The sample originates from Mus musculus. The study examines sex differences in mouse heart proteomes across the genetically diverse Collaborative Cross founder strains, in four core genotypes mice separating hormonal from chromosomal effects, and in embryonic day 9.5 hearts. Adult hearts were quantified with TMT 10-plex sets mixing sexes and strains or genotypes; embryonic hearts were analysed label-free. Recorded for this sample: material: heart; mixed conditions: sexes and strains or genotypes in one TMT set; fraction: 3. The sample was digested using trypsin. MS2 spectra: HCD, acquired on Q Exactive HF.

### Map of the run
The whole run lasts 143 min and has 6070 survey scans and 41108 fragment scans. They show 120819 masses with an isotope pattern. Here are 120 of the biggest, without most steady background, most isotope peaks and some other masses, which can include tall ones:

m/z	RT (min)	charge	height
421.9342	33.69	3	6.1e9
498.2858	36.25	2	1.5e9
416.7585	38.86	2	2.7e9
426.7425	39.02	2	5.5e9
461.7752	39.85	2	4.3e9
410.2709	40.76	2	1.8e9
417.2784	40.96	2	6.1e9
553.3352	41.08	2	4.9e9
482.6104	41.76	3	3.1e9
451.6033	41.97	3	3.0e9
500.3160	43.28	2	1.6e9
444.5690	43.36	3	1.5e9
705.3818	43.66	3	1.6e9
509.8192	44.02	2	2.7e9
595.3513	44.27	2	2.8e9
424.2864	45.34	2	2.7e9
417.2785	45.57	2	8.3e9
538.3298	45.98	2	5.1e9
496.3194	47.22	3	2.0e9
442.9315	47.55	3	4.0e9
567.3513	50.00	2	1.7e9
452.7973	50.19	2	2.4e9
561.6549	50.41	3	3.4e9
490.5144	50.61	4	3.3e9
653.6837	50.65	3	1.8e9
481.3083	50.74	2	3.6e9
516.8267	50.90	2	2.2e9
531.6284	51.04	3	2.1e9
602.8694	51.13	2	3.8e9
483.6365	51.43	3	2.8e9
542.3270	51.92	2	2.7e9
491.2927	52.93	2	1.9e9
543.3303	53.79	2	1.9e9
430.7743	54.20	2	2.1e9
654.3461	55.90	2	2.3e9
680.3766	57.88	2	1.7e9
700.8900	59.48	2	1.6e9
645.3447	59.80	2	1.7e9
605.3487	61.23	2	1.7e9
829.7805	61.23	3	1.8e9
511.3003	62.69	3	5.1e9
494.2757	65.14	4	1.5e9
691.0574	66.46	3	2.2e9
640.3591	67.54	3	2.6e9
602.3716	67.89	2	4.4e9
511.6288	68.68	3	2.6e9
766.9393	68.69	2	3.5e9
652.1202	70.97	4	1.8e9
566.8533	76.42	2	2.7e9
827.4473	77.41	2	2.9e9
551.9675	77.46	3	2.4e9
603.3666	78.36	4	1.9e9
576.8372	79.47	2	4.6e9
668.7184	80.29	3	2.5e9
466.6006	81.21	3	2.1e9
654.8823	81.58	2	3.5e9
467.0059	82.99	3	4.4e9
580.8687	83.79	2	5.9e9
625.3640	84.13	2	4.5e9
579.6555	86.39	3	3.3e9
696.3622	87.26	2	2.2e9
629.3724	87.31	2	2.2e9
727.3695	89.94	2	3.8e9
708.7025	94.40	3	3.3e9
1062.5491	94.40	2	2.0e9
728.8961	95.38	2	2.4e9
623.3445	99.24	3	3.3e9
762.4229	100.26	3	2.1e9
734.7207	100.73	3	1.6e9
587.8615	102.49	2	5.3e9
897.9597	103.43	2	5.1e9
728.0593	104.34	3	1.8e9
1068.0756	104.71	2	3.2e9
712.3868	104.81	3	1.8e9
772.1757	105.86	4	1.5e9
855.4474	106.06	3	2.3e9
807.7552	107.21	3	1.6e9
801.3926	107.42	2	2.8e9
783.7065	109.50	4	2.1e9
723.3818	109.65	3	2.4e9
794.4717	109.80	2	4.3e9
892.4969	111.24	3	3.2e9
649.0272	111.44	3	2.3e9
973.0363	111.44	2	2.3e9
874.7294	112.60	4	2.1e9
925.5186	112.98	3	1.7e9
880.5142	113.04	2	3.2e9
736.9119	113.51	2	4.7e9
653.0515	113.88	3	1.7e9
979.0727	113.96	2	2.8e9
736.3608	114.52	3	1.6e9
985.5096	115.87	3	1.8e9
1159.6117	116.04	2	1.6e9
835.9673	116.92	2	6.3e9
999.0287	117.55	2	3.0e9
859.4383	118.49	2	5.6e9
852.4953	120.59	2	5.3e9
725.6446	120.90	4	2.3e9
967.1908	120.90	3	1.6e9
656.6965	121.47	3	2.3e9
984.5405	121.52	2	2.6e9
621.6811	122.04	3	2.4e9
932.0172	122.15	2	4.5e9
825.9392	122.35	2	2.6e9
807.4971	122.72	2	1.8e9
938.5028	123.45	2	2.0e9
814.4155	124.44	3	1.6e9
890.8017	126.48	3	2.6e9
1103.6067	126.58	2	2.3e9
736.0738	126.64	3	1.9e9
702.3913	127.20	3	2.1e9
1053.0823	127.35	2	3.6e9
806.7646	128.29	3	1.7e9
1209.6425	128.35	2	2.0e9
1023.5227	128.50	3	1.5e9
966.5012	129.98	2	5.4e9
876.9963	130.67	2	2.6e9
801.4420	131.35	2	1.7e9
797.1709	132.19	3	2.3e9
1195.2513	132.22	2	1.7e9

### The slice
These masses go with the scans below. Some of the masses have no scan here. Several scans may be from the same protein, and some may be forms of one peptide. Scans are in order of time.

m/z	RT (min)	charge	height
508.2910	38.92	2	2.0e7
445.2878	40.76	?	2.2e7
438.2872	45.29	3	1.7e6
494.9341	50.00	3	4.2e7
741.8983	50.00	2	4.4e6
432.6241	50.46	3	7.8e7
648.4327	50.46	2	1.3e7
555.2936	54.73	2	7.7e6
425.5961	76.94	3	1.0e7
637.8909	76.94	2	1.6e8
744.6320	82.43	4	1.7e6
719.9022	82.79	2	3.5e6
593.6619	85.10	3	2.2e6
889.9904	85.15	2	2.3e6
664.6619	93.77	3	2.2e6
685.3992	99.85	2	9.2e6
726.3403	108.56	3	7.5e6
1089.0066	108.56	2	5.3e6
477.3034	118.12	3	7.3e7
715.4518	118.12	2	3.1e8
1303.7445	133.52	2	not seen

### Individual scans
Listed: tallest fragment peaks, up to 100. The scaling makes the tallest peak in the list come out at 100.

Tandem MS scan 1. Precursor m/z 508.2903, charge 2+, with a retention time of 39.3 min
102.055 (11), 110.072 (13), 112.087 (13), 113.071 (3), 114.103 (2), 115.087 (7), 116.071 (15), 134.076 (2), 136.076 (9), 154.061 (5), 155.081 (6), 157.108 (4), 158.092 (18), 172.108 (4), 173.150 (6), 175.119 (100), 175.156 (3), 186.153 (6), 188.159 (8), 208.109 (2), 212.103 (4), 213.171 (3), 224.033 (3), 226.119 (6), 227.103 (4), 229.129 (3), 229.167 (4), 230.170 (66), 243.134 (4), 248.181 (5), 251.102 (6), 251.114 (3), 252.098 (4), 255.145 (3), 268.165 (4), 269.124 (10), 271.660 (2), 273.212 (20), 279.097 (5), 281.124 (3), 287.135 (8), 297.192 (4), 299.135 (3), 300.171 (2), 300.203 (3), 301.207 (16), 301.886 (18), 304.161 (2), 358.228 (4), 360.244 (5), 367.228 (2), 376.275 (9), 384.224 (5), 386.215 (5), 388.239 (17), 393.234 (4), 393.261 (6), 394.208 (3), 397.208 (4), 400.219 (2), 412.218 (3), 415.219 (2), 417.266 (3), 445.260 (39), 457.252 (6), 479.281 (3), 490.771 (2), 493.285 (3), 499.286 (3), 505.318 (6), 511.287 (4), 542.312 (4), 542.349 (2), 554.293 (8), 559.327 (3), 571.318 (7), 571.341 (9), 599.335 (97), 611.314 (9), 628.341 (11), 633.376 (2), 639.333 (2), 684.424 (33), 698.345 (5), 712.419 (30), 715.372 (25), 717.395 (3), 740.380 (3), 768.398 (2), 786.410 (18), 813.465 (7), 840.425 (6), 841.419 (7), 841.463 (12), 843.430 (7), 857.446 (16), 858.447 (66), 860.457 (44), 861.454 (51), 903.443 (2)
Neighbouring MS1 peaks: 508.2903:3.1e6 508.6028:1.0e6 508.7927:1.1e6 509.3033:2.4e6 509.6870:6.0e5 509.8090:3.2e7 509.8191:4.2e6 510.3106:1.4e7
Peak annotations:
m/z 175.119: y1
m/z 599.335: b5
m/z 230.170: whole tag
m/z 445.260: b3
m/z 684.424: a6
m/z 712.419: b6
m/z 715.372: y7
m/z 273.212: a1
m/z 158.092: y1-17
m/z 388.239: b2
m/z 301.207: b1
m/z 112.087: imm R-17
m/z 841.463: b7
m/z 628.341: y6
m/z 102.055: imm E
m/z 571.341: a5
m/z 611.314: y6-17
m/z 554.293: y5-17
m/z 287.135: y2-17
m/z 813.465: a7
m/z 571.318: y5
m/z 155.081: int. GP
m/z 698.345: y7-17
m/z 360.244: a2
m/z 212.103: int. GPG
m/z 243.134: int. LE
m/z 397.208: int. PGLE
m/z 268.165: int. PGL
m/z 157.108: y1-18
m/z 542.312: b4
m/z 299.135: int. SGPG
m/z 417.266: a3
m/z 499.286: parent-18^2
m/z 400.219: y3-17
m/z 304.161: y2
Putative peptide: (+229.16)-ASGPGLER
Reliability: 99%
From: Filamin-C (Flnc, Q8VHX6)

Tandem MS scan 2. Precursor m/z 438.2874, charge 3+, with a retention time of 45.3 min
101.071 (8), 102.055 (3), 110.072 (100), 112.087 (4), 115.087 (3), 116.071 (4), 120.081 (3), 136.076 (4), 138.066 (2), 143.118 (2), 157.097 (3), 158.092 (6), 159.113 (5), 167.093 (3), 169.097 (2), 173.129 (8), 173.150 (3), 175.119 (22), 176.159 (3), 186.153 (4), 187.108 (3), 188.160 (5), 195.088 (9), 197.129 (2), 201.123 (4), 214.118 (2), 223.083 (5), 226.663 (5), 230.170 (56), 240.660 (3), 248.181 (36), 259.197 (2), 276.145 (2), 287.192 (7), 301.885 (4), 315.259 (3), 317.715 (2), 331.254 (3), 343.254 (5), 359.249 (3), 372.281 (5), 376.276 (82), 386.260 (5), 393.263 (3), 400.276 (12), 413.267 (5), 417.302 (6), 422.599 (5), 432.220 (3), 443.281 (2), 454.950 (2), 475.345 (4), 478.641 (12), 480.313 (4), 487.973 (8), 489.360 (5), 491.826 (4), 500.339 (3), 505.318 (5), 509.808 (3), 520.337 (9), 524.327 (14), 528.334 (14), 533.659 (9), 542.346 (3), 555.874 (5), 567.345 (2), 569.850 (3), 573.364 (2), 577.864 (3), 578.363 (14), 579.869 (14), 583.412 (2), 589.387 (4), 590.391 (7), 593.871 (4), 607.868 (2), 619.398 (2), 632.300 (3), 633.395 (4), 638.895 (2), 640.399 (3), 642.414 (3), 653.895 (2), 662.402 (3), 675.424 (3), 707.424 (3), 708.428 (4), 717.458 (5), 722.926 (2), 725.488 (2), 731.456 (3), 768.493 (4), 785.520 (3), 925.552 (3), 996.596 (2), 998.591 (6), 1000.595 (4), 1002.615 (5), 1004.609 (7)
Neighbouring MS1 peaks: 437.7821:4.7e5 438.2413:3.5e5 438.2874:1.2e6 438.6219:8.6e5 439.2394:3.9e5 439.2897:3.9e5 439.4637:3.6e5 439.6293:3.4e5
Peak annotations:
m/z 230.170: whole tag
m/z 175.119: y1
m/z 528.334: b3
m/z 400.276: b2
m/z 520.337: b6^2
m/z 101.071: imm Q
m/z 287.192: b1
m/z 158.092: y1-17
m/z 372.281: a2
m/z 505.318: y7-17^2
m/z 768.493: y5-17
m/z 491.826: b5^2
m/z 112.087: imm R-17
m/z 785.520: y5
m/z 393.263: y5^2
m/z 500.339: a3
m/z 259.197: a1
Putative peptide: (+229.16)-GLQPK(+229.16)GVR
Reliability: 90%
From: Filamin-C (Flnc, Q8VHX6) (or a close relative)

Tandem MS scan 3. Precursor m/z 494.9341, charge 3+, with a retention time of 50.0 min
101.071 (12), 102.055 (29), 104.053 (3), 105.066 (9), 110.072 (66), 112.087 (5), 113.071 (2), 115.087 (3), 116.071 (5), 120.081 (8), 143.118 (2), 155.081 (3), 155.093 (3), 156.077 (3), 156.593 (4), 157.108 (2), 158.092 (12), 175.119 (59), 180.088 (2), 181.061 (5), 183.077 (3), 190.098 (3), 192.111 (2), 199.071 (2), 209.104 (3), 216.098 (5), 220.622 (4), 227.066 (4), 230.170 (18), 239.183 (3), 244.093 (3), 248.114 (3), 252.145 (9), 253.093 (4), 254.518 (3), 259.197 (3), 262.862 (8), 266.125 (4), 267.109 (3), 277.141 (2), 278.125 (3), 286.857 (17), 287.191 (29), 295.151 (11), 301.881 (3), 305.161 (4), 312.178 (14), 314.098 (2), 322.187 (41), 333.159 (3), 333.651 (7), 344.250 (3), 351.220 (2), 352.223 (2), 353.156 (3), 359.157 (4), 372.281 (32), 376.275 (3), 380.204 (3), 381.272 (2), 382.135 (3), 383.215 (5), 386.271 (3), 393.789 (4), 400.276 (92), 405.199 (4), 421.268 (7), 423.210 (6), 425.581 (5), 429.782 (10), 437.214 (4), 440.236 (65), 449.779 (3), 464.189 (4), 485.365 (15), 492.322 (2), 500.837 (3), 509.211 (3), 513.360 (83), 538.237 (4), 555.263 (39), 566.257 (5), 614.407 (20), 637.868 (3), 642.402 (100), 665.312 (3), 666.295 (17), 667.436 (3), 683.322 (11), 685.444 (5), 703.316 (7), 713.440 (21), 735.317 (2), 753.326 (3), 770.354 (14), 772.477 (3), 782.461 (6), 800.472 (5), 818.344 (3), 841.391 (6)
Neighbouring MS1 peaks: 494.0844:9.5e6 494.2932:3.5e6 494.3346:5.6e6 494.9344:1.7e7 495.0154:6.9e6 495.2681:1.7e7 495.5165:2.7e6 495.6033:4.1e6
Peak annotations:
m/z 642.402: b4
m/z 400.276: b2
m/z 513.360: b3
m/z 110.072: imm H
m/z 440.236: y4
m/z 175.119: y1
m/z 555.263: y5
m/z 372.281: a2
m/z 287.191: b1
m/z 102.055: imm E
m/z 713.440: b5
m/z 614.407: a4
m/z 230.170: whole tag
m/z 666.295: y6-17
m/z 485.365: a3
m/z 312.178: y2
m/z 770.354: y7
m/z 158.092: y1-17
m/z 101.071: imm Q
m/z 683.322: y6
m/z 295.151: y2-17
m/z 333.651: y6-17^2
m/z 782.461: b6-18
m/z 423.210: y4-17
m/z 841.391: y8
m/z 112.087: imm R-17
m/z 685.444: a5
m/z 800.472: b6
m/z 383.215: y3
m/z 216.098: int. SQ
m/z 266.125: int. GAH
m/z 538.237: y5-17
m/z 220.622: y4^2
m/z 156.593: y2^2
m/z 772.477: a6
m/z 665.312: y6-18
m/z 259.197: a1
m/z 244.093: int. QD
m/z 753.326: y7-17
m/z 333.159: y6-18^2
m/z 209.104: int. AH
m/z 192.111: y3^2
m/z 157.108: y1-18
Putative peptide: (+229.16)-GLLEASQDGAHR
Reliability: 99%
From: Protein-cysteine N-palmitoyltransferase HHAT-like protein (Hhatl, Q9D1G3)

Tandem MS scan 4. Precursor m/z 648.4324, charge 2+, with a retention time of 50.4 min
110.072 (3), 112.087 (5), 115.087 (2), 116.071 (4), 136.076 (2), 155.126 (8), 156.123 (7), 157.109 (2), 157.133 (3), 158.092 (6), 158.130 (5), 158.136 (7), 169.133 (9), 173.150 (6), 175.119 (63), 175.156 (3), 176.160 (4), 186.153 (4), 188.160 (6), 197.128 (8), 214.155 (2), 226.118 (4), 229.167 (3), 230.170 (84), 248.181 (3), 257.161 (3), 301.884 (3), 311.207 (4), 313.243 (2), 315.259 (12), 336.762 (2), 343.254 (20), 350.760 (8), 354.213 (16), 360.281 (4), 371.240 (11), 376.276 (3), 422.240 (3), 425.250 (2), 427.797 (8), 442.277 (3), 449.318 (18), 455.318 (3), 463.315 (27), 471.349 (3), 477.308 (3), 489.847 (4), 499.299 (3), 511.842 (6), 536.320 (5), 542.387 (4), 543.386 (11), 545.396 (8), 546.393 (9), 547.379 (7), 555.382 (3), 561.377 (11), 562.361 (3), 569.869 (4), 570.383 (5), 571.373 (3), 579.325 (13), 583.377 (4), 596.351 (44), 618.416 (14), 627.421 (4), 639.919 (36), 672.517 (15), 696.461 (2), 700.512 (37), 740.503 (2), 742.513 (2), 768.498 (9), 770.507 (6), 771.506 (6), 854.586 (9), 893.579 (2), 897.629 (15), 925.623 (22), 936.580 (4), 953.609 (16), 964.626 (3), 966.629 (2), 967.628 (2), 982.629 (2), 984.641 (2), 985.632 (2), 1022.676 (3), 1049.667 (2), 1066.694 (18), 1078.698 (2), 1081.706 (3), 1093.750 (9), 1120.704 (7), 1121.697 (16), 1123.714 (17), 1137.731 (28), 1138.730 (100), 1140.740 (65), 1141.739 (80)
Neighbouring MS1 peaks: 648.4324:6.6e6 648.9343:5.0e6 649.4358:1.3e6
Peak annotations:
m/z 230.170: whole tag
m/z 175.119: y1
m/z 596.351: y6
m/z 700.512: b2
m/z 639.919: parent-17^2
m/z 463.315: b5^2
m/z 925.623: b5
m/z 343.254: b1
m/z 953.609: y7
m/z 354.213: y3-17
m/z 672.517: a2
m/z 897.629: a5
m/z 579.325: y6-17
m/z 315.259: a1
m/z 371.240: y3
m/z 561.377: b7^2
m/z 854.586: b4
m/z 427.797: b4^2
m/z 158.092: y1-17
m/z 511.842: b6^2
m/z 112.087: imm R-17
m/z 936.580: y7-17
m/z 583.377: int. K(+229.16)PGA
m/z 226.118: int. PGA
m/z 477.308: y7^2
m/z 442.277: y4
m/z 499.299: y5
m/z 422.240: int. PGAPV
m/z 257.161: y2-17
m/z 1022.676: b6
m/z 425.250: y4-17
m/z 157.109: y1-18
Putative peptide: (+229.16)-LK(+229.16)PGAPVR
Reliability: 99%
From: Filamin-C (Flnc, Q8VHX6)

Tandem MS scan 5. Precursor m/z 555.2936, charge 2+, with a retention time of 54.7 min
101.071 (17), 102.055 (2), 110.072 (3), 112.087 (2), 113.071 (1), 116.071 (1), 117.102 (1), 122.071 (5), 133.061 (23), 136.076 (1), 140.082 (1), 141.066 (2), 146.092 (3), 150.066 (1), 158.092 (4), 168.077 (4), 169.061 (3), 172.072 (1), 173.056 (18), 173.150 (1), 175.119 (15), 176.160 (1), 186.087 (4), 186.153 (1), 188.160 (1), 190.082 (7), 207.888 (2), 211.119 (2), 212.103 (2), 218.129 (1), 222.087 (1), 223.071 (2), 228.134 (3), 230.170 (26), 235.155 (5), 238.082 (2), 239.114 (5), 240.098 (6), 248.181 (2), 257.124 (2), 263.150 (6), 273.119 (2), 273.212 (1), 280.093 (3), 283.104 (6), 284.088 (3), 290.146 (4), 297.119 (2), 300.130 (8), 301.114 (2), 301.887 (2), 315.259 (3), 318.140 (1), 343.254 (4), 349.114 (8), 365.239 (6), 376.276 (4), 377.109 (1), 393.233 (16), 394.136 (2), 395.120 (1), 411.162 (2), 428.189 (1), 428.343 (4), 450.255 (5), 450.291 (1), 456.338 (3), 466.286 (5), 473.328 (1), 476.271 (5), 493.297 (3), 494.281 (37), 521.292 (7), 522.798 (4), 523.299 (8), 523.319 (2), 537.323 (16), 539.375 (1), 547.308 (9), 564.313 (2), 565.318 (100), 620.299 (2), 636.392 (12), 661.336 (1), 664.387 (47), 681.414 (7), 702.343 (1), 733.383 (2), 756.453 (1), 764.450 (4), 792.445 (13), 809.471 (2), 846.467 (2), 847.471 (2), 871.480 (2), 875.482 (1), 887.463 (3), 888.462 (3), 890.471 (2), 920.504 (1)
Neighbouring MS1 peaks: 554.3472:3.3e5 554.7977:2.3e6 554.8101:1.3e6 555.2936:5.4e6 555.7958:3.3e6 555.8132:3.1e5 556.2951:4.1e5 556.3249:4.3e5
Peak annotations:
m/z 565.318: b3
m/z 664.387: b4
m/z 494.281: b2
m/z 230.170: whole tag
m/z 133.061: y1
m/z 173.056: y2-17
m/z 101.071: imm Q
m/z 393.233: b1
m/z 537.323: a3
m/z 792.445: b5
m/z 636.392: a4
m/z 547.308: b3-18
m/z 300.130: y3-18
m/z 190.082: y2
m/z 365.239: a1
m/z 476.271: b2-18
m/z 466.286: a2
m/z 764.450: a5
m/z 158.092: int. QG-28
m/z 186.087: int. QG
m/z 228.134: int. VQ
m/z 301.114: y3-17
m/z 257.124: int. QQ
m/z 428.189: y4-18
m/z 136.076: imm Y
m/z 172.072: y2-18
m/z 318.140: y3
m/z 920.504: b6
Putative peptide: (+229.16)-YTAVQQGN
Reliability: 99%
From: Filamin-C (Flnc, Q8VHX6)

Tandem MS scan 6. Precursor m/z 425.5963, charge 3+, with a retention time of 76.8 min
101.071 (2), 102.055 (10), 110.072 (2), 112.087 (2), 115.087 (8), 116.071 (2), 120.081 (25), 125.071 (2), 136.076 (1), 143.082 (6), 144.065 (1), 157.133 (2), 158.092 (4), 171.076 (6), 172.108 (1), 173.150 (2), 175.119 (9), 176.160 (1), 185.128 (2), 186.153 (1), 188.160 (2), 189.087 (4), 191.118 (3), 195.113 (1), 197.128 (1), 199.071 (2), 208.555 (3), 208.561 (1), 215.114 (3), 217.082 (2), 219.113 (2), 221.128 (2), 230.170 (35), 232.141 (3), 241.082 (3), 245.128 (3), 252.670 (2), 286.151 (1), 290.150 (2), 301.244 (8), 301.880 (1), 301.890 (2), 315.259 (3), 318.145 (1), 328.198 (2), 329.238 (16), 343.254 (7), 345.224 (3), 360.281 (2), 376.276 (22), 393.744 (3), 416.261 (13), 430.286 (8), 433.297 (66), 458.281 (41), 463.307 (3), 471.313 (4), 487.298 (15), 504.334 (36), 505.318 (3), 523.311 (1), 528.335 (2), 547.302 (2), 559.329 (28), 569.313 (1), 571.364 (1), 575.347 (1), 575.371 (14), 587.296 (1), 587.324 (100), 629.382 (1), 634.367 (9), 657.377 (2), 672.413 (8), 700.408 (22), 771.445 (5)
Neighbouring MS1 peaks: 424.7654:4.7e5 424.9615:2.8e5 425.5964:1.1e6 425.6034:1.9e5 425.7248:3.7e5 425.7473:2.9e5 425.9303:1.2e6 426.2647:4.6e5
Peak annotations:
m/z 587.324: b3
m/z 433.297: y2
m/z 458.281: b2
m/z 504.334: y3
m/z 230.170: whole tag
m/z 559.329: a3
m/z 700.408: b4
m/z 376.276: y1
m/z 329.238: b1
m/z 575.371: y4
m/z 102.055: imm E
m/z 430.286: a2
m/z 672.413: a4
m/z 115.087: int. AA-28
m/z 301.244: a1
m/z 143.082: int. AA
m/z 771.445: b5
m/z 185.128: int. IA
m/z 157.133: int. IA-28
m/z 252.670: y3^2
m/z 569.313: b3-18
Putative peptide: (+229.16)-VEEIAAGK(+229.16)
Reliability: 99%
From: Large ribosomal subunit protein eL20 (Rpl18a, P62717)

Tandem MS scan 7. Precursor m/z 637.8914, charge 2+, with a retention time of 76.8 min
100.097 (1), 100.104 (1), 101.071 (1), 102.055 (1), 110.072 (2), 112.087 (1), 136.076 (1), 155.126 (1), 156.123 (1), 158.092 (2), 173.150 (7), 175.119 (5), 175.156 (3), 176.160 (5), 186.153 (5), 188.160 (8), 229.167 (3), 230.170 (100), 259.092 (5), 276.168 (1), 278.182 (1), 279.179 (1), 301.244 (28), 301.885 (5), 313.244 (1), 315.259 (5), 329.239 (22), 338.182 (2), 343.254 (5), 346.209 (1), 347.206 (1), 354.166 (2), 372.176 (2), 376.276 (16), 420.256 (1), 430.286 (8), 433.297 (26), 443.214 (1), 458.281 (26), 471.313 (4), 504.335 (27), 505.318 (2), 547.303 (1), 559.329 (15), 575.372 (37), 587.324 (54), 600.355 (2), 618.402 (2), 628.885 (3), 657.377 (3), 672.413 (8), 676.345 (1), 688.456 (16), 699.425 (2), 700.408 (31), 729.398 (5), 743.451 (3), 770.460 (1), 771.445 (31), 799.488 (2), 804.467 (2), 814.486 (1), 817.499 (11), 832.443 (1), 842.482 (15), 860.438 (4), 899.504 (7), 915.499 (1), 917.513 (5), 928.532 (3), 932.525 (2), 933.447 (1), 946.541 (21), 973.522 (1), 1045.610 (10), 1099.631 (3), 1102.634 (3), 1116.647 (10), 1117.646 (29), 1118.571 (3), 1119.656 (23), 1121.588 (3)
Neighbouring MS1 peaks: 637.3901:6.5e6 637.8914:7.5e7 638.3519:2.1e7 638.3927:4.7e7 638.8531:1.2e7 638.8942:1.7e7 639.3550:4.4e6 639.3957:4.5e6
The same neutral mass as scan 6, in a different charge state and at about the same time. Recurring here: that scan's b2, b3, b4, b5, y1, y2, y3 and y4.
Peak annotations:
m/z 230.170: whole tag
m/z 587.324: b3
m/z 575.372: y4
m/z 771.445: b5
m/z 700.408: b4
m/z 301.244: a1
m/z 504.335: y3
m/z 433.297: y2
m/z 458.281: b2
m/z 329.239: b1
m/z 946.541: y7
m/z 376.276: y1
m/z 688.456: y5
m/z 842.482: b6
m/z 559.329: a3
m/z 817.499: y6
m/z 430.286: a2
m/z 672.413: a4
m/z 899.504: b7
m/z 259.092: int. EE
m/z 628.885: parent-18^2
m/z 928.532: y7-18
m/z 743.451: a5
m/z 372.176: int. EEI
m/z 799.488: y6-18
m/z 354.166: int. EEI-18
m/z 814.486: a6
m/z 102.055: imm E
m/z 443.214: int. EEIA
Putative peptide: (+229.16)-VEEIAAGK(+229.16)
Reliability: 99%
From: Large ribosomal subunit protein eL20 (Rpl18a, P62717)
Probably co-isolated: (+229.16)-LQEEMLQR, charge 2, m/z 638.35; its peaks: y1 175.119, b2 471.313, y4 547.303, b3 600.355, y5 676.345, b4 729.398, b5 860.438, y7 933.447, b6 973.522

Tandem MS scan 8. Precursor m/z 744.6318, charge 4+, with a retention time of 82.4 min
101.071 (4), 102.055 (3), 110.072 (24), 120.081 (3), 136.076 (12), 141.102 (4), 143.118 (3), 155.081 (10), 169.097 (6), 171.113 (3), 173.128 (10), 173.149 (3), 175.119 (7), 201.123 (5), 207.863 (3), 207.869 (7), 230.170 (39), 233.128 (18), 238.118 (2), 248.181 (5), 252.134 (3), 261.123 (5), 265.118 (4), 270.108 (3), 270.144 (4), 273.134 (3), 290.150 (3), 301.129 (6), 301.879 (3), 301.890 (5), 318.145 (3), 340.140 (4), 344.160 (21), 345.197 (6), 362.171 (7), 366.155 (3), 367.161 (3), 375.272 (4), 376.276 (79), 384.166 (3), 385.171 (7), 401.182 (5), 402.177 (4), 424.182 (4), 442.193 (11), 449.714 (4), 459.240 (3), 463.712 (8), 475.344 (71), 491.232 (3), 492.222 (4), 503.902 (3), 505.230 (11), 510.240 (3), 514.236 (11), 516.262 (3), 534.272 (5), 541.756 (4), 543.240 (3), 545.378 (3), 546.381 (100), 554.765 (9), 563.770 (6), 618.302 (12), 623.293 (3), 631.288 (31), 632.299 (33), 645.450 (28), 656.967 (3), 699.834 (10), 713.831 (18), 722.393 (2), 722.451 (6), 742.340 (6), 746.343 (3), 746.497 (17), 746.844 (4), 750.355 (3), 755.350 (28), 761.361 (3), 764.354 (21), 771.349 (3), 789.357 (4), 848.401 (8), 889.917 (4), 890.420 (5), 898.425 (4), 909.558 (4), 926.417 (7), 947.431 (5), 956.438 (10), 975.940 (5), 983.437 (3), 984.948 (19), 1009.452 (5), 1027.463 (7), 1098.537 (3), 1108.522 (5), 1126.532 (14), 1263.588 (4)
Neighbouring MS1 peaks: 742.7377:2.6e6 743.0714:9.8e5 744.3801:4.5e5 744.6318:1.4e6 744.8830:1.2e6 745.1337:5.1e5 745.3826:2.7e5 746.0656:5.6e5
Peak annotations:
m/z 546.381: y3
m/z 376.276: y1
m/z 475.344: y2
m/z 230.170: whole tag
m/z 632.299: b10^2
m/z 631.288: b4
m/z 645.450: y4
m/z 755.350: b12-18^2
m/z 110.072: imm H
m/z 764.354: b12^2
m/z 344.160: int. YTP-18
m/z 984.948: b17^2
m/z 713.831: b11^2
m/z 233.128: int. PY-28
m/z 746.497: y5
m/z 1126.532: b9
m/z 136.076: imm Y
m/z 505.230: b8-18^2
m/z 442.193: int. PATDG
m/z 514.236: b8^2
m/z 173.128: int. TV-28
m/z 155.081: int. GP
m/z 956.438: b16^2
m/z 554.765: b9-18^2
m/z 848.401: b14^2
m/z 463.712: b7^2
m/z 385.171: int. PATD
m/z 926.417: b7
m/z 1027.463: b8
m/z 362.171: int. YTP
m/z 301.129: int. HY
m/z 345.197: b1
m/z 563.770: b9^2
m/z 169.097: int. PA
m/z 975.940: b17-18^2
m/z 1108.522: b9-18
m/z 890.420: b15-18^2 iso1
m/z 201.123: int. TV
m/z 947.431: b16-18^2
m/z 1009.452: b8-18
m/z 261.123: int. PY
m/z 789.357: b6
m/z 889.917: b15-18^2
m/z 402.177: int. HYT
m/z 898.425: a7
m/z 265.118: int. YT
m/z 270.144: int. TPA
m/z 141.102: int. PA-28
m/z 909.558: y6
m/z 1263.588: b10
m/z 623.293: b10-18^2
m/z 270.108: int. DGP
m/z 252.134: int. TPA-18
m/z 384.166: int. HYT-18
m/z 143.118: int. VA-28
m/z 656.967: b17^3
m/z 516.262: b3
m/z 761.361: a6
m/z 1098.537: a9
m/z 273.134: int. HY-28
m/z 459.240: b2
m/z 318.145: int. GPY
m/z 771.349: b6-18
m/z 171.113: int. VA
Putative peptide: (+229.16)-DNGDGTHTVHYTPATDGPYTVAVK(+229.16) picked at isotope +1
Reliability: 99%
From: Filamin-C (Flnc, Q8VHX6)

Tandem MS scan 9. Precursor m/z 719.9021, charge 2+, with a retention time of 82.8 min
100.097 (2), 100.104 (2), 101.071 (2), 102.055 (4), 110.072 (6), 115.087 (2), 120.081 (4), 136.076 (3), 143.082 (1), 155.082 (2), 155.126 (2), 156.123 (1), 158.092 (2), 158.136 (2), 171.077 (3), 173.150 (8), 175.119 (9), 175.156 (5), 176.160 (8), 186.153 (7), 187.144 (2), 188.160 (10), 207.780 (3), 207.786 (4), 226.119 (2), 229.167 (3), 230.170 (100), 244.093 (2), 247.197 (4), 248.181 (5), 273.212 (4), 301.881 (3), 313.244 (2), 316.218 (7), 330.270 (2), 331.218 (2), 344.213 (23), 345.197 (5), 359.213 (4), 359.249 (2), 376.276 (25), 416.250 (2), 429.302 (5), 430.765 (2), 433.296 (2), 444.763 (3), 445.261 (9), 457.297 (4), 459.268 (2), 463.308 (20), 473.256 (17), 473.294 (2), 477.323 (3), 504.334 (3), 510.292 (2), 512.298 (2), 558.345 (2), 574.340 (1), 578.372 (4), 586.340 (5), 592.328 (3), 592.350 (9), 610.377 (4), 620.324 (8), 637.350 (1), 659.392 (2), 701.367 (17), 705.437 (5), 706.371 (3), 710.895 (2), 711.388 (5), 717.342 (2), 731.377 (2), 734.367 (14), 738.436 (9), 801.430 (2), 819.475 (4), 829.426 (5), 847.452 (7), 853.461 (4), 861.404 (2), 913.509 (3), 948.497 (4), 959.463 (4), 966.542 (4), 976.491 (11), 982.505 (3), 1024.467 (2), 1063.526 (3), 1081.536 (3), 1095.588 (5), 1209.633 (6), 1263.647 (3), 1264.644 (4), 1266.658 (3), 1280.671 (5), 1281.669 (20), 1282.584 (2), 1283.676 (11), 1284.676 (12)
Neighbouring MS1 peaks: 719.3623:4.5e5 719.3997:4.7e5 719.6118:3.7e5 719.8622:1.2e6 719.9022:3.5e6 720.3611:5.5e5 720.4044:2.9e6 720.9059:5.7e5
Peak annotations:
m/z 230.170: whole tag
m/z 376.276: y1
m/z 344.213: b1
m/z 463.308: y2
m/z 473.256: b2
m/z 734.367: b4
m/z 976.491: b6
m/z 445.261: a2
m/z 592.350: y3
m/z 620.324: b3
m/z 316.218: a1
m/z 847.452: b5
m/z 1095.588: y7
m/z 711.388: parent-17^2
m/z 705.437: y4
m/z 959.463: b6-17
m/z 966.542: y6
m/z 120.081: imm F
m/z 948.497: a6
m/z 819.475: y5
m/z 102.055: imm E
m/z 1063.526: b7
m/z 706.371: a4
m/z 592.328: a3
m/z 710.895: parent-18^2
m/z 717.342: b4-17
m/z 359.249: y1-17
m/z 574.340: y3-18
Putative peptide: (+229.16)-NEFNLESK(+229.16)
Reliability: 95%
From: Ras-related protein Rab-11B (Rab11b, P46638) (or a close relative)

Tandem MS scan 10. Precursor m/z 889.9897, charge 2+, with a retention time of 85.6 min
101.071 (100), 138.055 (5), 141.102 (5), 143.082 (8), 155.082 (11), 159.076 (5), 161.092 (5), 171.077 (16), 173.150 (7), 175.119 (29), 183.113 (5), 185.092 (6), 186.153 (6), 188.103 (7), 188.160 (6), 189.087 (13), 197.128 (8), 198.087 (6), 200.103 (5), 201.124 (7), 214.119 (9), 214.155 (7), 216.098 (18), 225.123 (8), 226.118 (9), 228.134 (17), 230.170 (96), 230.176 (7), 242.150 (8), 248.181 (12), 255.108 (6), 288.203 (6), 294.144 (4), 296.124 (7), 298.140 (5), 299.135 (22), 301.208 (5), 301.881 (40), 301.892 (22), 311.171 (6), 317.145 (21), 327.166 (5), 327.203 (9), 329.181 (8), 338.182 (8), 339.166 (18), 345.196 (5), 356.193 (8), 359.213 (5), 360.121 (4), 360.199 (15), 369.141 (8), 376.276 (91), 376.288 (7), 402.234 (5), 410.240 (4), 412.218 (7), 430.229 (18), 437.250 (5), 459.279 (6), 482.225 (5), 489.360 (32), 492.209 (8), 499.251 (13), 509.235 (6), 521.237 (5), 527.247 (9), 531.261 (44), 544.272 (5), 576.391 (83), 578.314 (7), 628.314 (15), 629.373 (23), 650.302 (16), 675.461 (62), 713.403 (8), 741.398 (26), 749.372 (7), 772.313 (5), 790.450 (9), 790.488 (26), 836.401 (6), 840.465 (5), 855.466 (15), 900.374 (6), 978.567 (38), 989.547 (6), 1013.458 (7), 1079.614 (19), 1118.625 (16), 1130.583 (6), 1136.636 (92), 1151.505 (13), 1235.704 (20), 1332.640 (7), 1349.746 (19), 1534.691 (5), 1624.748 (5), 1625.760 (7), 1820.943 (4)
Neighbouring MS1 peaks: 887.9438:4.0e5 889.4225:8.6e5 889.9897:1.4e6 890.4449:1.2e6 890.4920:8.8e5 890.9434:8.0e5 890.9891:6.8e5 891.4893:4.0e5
Peak annotations:
m/z 101.071: imm Q
m/z 230.170: whole tag
m/z 1136.636: y9
m/z 376.276: y1
m/z 576.391: y3
m/z 675.461: y4
m/z 978.567: y7
m/z 489.360: y2
m/z 790.488: y5
m/z 299.135: b3-18
m/z 317.145: b3
m/z 1235.704: y10
m/z 1349.746: y11
m/z 1079.614: y8
m/z 430.229: b4
m/z 1118.625: y9-18
m/z 171.077: b2-18
m/z 189.087: b2
m/z 327.203: int. LNV
m/z 527.247: b5-17
m/z 356.193: int. QLN
m/z 329.181: int. SQL
m/z 412.218: b4-18
m/z 311.171: int. SQL-18
m/z 402.234: a4
m/z 544.272: b5
m/z 161.092: a2
Putative peptide: TSQLNVGTSTDVSLK(+229.16)
Reliability: 99%
From: Filamin-C (Flnc, Q8VHX6)

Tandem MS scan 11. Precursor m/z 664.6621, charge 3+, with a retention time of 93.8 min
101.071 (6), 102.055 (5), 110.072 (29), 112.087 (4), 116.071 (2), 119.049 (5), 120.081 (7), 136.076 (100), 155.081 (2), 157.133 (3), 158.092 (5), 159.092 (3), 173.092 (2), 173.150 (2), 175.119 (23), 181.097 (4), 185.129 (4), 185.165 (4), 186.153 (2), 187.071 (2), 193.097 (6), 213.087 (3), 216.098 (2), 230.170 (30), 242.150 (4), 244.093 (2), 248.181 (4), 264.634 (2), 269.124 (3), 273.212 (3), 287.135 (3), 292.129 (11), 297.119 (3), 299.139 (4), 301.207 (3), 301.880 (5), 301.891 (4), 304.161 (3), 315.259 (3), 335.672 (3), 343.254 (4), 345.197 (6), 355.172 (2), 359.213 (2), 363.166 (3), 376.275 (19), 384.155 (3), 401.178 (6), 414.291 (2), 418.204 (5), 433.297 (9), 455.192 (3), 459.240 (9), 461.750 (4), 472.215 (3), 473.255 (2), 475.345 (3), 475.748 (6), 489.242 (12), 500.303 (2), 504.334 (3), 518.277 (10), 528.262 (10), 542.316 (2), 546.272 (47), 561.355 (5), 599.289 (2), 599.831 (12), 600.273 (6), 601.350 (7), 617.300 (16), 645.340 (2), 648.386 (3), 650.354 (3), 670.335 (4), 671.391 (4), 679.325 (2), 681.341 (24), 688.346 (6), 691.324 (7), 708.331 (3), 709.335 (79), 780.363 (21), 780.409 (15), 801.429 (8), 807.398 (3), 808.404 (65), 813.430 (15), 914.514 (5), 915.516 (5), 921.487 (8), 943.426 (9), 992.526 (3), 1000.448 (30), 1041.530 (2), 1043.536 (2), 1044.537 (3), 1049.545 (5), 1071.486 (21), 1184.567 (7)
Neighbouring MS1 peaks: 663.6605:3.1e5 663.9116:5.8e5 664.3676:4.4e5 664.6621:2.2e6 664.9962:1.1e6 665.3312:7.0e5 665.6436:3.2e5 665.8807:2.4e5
Peak annotations:
m/z 136.076: imm Y
m/z 709.335: b4
m/z 808.404: b5
m/z 546.272: b3
m/z 230.170: whole tag
m/z 1000.448: y8
m/z 681.341: a4
m/z 175.119: y1
m/z 780.363: y6
m/z 1071.486: y9
m/z 617.300: y5
m/z 780.409: a5
m/z 489.242: y4
m/z 292.129: int. YQ
m/z 528.262: b3-18
m/z 518.277: a3
m/z 459.240: b2
m/z 943.426: y7
m/z 921.487: b6
m/z 1184.567: y10
m/z 691.324: b4-18
m/z 345.197: b1
m/z 600.273: y5-17
m/z 101.071: imm Q
m/z 401.178: y3-17
m/z 418.204: y3
m/z 102.055: imm E
m/z 1049.545: b8
m/z 158.092: y1-17
m/z 185.129: int. IA
m/z 112.087: imm R-17
m/z 242.150: int. IAG
m/z 992.526: b7
m/z 472.215: y7^2
m/z 384.155: int. GYY
m/z 455.192: int. YYQ
m/z 304.161: y2
m/z 363.166: int. YQA
m/z 287.135: y2-17
m/z 157.133: int. IA-28
m/z 599.289: y5-18
m/z 216.098: int. NE-28
m/z 244.093: int. NE
Putative peptide: (+229.16)-DNSYVIAGYYQANER
Reliability: 99%
From: ER membrane protein complex subunit 8 (Emc8, O70378)

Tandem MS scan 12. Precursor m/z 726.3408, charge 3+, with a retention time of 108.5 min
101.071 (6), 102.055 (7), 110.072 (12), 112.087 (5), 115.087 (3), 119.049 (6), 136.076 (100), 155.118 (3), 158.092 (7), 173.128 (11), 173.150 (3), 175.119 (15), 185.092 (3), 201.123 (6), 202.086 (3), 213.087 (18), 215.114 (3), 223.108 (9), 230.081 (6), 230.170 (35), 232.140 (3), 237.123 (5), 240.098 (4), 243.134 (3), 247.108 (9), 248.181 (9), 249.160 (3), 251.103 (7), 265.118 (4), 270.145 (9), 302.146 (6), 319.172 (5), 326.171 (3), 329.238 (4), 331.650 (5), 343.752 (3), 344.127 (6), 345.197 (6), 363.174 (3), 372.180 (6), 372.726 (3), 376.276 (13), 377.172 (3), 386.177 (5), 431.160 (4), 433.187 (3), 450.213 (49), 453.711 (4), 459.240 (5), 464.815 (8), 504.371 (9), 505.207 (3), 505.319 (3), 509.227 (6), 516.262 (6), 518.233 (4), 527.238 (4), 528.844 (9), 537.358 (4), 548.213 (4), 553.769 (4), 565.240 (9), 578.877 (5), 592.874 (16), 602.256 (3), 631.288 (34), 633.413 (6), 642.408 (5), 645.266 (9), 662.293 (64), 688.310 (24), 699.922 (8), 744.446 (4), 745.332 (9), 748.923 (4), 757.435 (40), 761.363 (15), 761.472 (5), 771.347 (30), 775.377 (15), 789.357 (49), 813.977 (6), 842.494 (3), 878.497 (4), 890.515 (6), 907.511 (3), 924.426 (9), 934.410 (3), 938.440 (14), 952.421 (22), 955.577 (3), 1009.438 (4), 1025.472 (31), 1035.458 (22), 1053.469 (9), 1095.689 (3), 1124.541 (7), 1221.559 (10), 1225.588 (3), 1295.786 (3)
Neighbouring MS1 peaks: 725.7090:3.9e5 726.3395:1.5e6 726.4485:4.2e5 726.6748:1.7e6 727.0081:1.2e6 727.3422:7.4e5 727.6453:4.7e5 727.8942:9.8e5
Peak annotations:
m/z 136.076: imm Y
m/z 662.293: y6
m/z 450.213: y4
m/z 789.357: b6
m/z 230.170: whole tag
m/z 631.288: b4
m/z 1025.472: y9
m/z 771.347: b6-18
m/z 688.310: b5
m/z 1035.458: b8-18
m/z 952.421: b7
m/z 213.087: int. PD
m/z 175.119: y1
m/z 775.377: y7
m/z 761.363: a6
m/z 938.440: y8
m/z 173.128: int. TV-28
m/z 1221.559: b10-18
m/z 223.108: int. SY-28
m/z 645.266: y6-17
m/z 565.240: y5
m/z 1053.469: b8
m/z 924.426: a7
m/z 247.108: int. TY-18
m/z 158.092: y1-17
m/z 1124.541: y10
m/z 251.103: int. SY
m/z 516.262: b3
m/z 345.197: b1
m/z 344.127: int. PDM
m/z 201.123: int. TV
m/z 302.146: y3-17
m/z 459.240: b2
m/z 331.650: y6^2
m/z 112.087: imm R-17
m/z 319.172: y3
m/z 237.123: int. TY-28
m/z 265.118: int. TY
m/z 553.769: y10-18^2
m/z 548.213: y5-17
m/z 431.160: int. PDMS
m/z 934.410: b7-18
m/z 433.187: y4-17
m/z 1225.588: y11
m/z 215.114: y2-17
m/z 185.092: int. PD-28
m/z 232.140: y2
m/z 326.171: int. LPD
Putative peptide: (+229.16)-DNGDGTYTVSYLPDMSGR
Reliability: 99%
From: Filamin-C (Flnc, Q8VHX6)

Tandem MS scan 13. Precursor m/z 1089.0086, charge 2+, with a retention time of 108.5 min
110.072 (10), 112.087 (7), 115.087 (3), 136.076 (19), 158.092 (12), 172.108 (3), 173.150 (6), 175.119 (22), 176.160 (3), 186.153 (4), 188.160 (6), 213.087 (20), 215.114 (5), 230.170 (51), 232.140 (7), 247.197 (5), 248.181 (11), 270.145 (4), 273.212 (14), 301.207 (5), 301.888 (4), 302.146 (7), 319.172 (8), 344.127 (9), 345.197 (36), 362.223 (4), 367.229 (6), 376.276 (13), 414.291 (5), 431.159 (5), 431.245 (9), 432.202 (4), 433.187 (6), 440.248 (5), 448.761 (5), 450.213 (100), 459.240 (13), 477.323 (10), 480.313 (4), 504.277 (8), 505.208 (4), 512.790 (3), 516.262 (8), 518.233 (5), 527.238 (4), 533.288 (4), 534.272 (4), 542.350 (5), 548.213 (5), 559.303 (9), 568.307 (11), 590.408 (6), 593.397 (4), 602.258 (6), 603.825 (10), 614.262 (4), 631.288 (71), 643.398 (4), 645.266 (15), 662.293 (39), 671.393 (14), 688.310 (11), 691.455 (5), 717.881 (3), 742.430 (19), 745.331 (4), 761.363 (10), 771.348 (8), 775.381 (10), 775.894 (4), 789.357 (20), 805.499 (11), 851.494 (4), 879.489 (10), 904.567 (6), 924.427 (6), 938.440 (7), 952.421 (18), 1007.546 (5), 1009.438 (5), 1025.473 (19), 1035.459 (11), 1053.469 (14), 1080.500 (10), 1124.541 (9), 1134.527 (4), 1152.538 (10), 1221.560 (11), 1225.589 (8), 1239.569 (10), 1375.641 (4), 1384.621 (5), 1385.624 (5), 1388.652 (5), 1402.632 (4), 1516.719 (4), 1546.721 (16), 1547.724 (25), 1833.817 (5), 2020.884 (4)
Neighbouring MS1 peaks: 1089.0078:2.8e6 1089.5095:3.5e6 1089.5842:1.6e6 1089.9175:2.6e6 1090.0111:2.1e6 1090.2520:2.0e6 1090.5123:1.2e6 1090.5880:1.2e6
Same neutral mass as scan 12, in a different charge state and at about the same time. The peaks in common include that scan's y3, y4, y6, y7, y8, y9, y10 and y11.
Peak annotations:
m/z 450.213: y4
m/z 631.288: b4
m/z 230.170: whole tag
m/z 662.293: y6
m/z 345.197: b1
m/z 1547.724: y14 iso1
m/z 175.119: y1
m/z 789.357: b6
m/z 213.087: int. PD
m/z 136.076: imm Y
m/z 1025.473: y9
m/z 952.421: b7
m/z 1546.721: y14
m/z 645.266: y6-17
m/z 1053.469: b8
m/z 459.240: b2
m/z 158.092: y1-17
m/z 1221.560: b10-18
m/z 1035.459: b8-18
m/z 688.310: b5
m/z 1239.569: b10
m/z 775.381: y7
m/z 1080.500: parent-17^2
m/z 761.363: a6
m/z 1152.538: b9
m/z 1124.541: y10
m/z 431.245: a2
m/z 344.127: int. PDM
m/z 771.348: b6-18
m/z 319.172: y3
m/z 516.262: b3
m/z 1225.589: y11
m/z 232.140: y2
m/z 938.440: y8
m/z 112.087: imm R-17
m/z 302.146: y3-17
m/z 924.427: a7
m/z 433.187: y4-17
m/z 1388.652: y12
m/z 548.213: y5-17
m/z 431.159: int. PDMS
m/z 215.114: y2-17
m/z 1385.624: b11-18 iso1
m/z 1384.621: b11-18
m/z 1134.527: b9-18
m/z 614.262: b4-17
m/z 1402.632: b11
m/z 432.202: y4-18
Putative peptide: (+229.16)-DNGDGTYTVSYLPDMSGR
Reliability: 99%
From: Filamin-C (Flnc, Q8VHX6)

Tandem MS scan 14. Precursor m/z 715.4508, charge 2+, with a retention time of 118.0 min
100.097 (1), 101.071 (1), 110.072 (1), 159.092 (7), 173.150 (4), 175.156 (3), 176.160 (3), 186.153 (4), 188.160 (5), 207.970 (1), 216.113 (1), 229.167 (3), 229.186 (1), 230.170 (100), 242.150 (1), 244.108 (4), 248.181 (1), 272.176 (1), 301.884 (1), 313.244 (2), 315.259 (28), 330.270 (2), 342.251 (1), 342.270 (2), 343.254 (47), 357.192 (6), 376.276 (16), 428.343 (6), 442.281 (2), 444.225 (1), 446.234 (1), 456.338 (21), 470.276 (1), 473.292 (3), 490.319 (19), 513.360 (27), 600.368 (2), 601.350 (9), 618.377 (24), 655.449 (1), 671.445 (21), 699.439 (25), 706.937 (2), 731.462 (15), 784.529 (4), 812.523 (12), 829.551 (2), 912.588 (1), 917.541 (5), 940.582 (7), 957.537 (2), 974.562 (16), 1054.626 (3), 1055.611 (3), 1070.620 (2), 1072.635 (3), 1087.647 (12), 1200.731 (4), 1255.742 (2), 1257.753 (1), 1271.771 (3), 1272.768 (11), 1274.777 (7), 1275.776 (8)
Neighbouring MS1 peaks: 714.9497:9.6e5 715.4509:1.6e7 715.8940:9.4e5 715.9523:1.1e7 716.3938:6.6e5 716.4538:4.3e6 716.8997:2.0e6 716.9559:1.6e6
Peak annotations:
m/z 230.170: whole tag
m/z 343.254: b1
m/z 315.259: a1
m/z 513.360: b3
m/z 699.439: b4
m/z 618.377: y3
m/z 456.338: b2
m/z 671.445: a4
m/z 490.319: y2
m/z 376.276: y1
m/z 974.562: y6
m/z 731.462: y4
m/z 812.523: b5
m/z 1087.647: y7
m/z 601.350: y3-17
m/z 940.582: b6
m/z 159.092: imm W
m/z 357.192: int. LGW
m/z 428.343: a2
m/z 917.541: y5
m/z 244.108: int. GW
m/z 784.529: a5
m/z 473.292: y2-17
m/z 1054.626: b7
m/z 600.368: y3-18
m/z 706.937: parent-17^2
m/z 957.537: y6-17
m/z 1070.620: y7-17
m/z 912.588: a6
m/z 470.276: int. LGWI
m/z 242.150: int. IQ
m/z 101.071: imm Q
m/z 216.113: int. GW-28
Putative peptide: (+229.16)-LLGWIQNK(+229.16)
Reliability: 99%
From: Filamin-C (Flnc, Q8VHX6) (or a close relative)

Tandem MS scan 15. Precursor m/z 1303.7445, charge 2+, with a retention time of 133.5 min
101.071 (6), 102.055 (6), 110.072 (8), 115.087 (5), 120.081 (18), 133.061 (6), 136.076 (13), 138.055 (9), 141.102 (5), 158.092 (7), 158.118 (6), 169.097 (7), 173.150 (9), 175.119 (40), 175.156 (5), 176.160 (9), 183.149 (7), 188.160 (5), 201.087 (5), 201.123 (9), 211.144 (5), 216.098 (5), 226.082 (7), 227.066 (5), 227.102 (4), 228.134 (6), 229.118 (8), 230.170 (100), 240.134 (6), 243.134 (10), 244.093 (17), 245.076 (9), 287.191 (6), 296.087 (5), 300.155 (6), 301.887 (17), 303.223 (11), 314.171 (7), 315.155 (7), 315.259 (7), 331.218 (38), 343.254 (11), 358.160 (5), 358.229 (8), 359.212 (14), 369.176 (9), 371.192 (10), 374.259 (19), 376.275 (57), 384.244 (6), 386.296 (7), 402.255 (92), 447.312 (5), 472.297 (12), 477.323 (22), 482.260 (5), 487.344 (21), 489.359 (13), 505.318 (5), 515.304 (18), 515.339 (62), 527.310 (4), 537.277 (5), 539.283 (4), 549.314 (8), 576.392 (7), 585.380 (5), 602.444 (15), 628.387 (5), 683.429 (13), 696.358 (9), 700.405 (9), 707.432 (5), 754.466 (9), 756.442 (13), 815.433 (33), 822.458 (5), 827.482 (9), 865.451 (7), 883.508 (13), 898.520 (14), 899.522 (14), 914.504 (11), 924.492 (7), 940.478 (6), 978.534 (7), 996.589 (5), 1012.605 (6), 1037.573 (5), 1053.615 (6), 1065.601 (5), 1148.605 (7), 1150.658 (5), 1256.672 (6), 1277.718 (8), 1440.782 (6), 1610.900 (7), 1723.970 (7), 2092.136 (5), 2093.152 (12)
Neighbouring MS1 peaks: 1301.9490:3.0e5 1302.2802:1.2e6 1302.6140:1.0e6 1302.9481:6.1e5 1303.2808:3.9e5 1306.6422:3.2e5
Peak annotations:
m/z 230.170: whole tag
m/z 402.255: b2
m/z 515.339: b3
m/z 175.119: y1
m/z 331.218: b1
m/z 487.344: a3
m/z 374.259: a2
m/z 136.076: imm Y
m/z 883.508: b7
m/z 683.429: b5
m/z 303.223: a1
m/z 371.192: int. AELG
m/z 369.176: int. PAAE
m/z 754.466: b6
m/z 1277.718: y13
m/z 314.171: int. AEL
m/z 1610.900: y16
m/z 865.451: y9
m/z 158.092: y1-17
m/z 1723.970: y17
m/z 978.534: y10
m/z 240.134: int. PAA
m/z 1440.782: y14
m/z 102.055: imm E
m/z 384.244: b2-18
m/z 1053.615: b9
m/z 300.155: int. ELG
m/z 1037.573: y21-18^2
m/z 996.589: b8
m/z 482.260: int. PAAEL
m/z 537.277: y5
m/z 216.098: int. SGA
m/z 2092.136: y21
m/z 539.283: int. PAAELG
Putative peptide: (+229.16)-TALPAAELGLYSLVLSGALAYAGR
Reliability: 99%
From: Protein-cysteine N-palmitoyltransferase HHAT-like protein (Hhatl, Q9D1G3)

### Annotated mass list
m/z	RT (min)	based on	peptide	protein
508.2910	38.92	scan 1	(+229.16)-ASGPGLER	Flnc
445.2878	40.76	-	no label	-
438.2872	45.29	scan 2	(+229.16)-GLQPK(+229.16)GVR	Flnc (or a close relative)
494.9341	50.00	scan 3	(+229.16)-GLLEASQDGAHR	Hhatl
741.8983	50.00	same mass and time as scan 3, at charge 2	(+229.16)-GLLEASQDGAHR	Hhatl
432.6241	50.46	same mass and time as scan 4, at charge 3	(+229.16)-LK(+229.16)PGAPVR	Flnc
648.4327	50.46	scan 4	(+229.16)-LK(+229.16)PGAPVR	Flnc
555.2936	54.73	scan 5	(+229.16)-YTAVQQGN	Flnc
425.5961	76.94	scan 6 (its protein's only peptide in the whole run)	(+229.16)-VEEIAAGK(+229.16)	Rpl18a (rests on one peptide)
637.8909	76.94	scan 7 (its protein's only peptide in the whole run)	(+229.16)-VEEIAAGK(+229.16)	Rpl18a (rests on one peptide)
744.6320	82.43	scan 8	(+229.16)-DNGDGTHTVHYTPATDGPYTVAVK(+229.16) picked at isotope +1	Flnc
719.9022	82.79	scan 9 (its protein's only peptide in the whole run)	(+229.16)-NEFNLESK(+229.16)	Rab11b (or a close relative) (rests on one peptide)
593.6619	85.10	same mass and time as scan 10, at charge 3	TSQLNVGTSTDVSLK(+229.16)	Flnc
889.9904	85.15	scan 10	TSQLNVGTSTDVSLK(+229.16)	Flnc
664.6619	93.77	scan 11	(+229.16)-DNSYVIAGYYQANER	Emc8
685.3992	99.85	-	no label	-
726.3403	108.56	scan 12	(+229.16)-DNGDGTYTVSYLPDMSGR	Flnc
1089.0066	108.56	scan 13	(+229.16)-DNGDGTYTVSYLPDMSGR	Flnc
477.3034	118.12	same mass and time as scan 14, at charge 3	(+229.16)-LLGWIQNK(+229.16)	Flnc (or a close relative)
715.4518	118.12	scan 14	(+229.16)-LLGWIQNK(+229.16)	Flnc (or a close relative)
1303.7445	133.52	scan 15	(+229.16)-TALPAAELGLYSLVLSGALAYAGR	Hhatl

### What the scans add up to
- Scans 1, 2, 4, 5, 8, 10, 12, 13 and 14: 8 peptides of Filamin-C (Flnc, Q8VHX6). These scans cover residues 166-173, 263-270, 484-491, 933-940, 1161-1168, 1496-1519, 1593-1610 and 1955-1969 of its 2726 residues. 2 of the peptides could also come from a close relative.
- Scans 3 and 15: 2 peptides of Protein-cysteine N-palmitoyltransferase HHAT-like protein (Hhatl, Q9D1G3). These scans cover residues 5-40 of its 503 residues.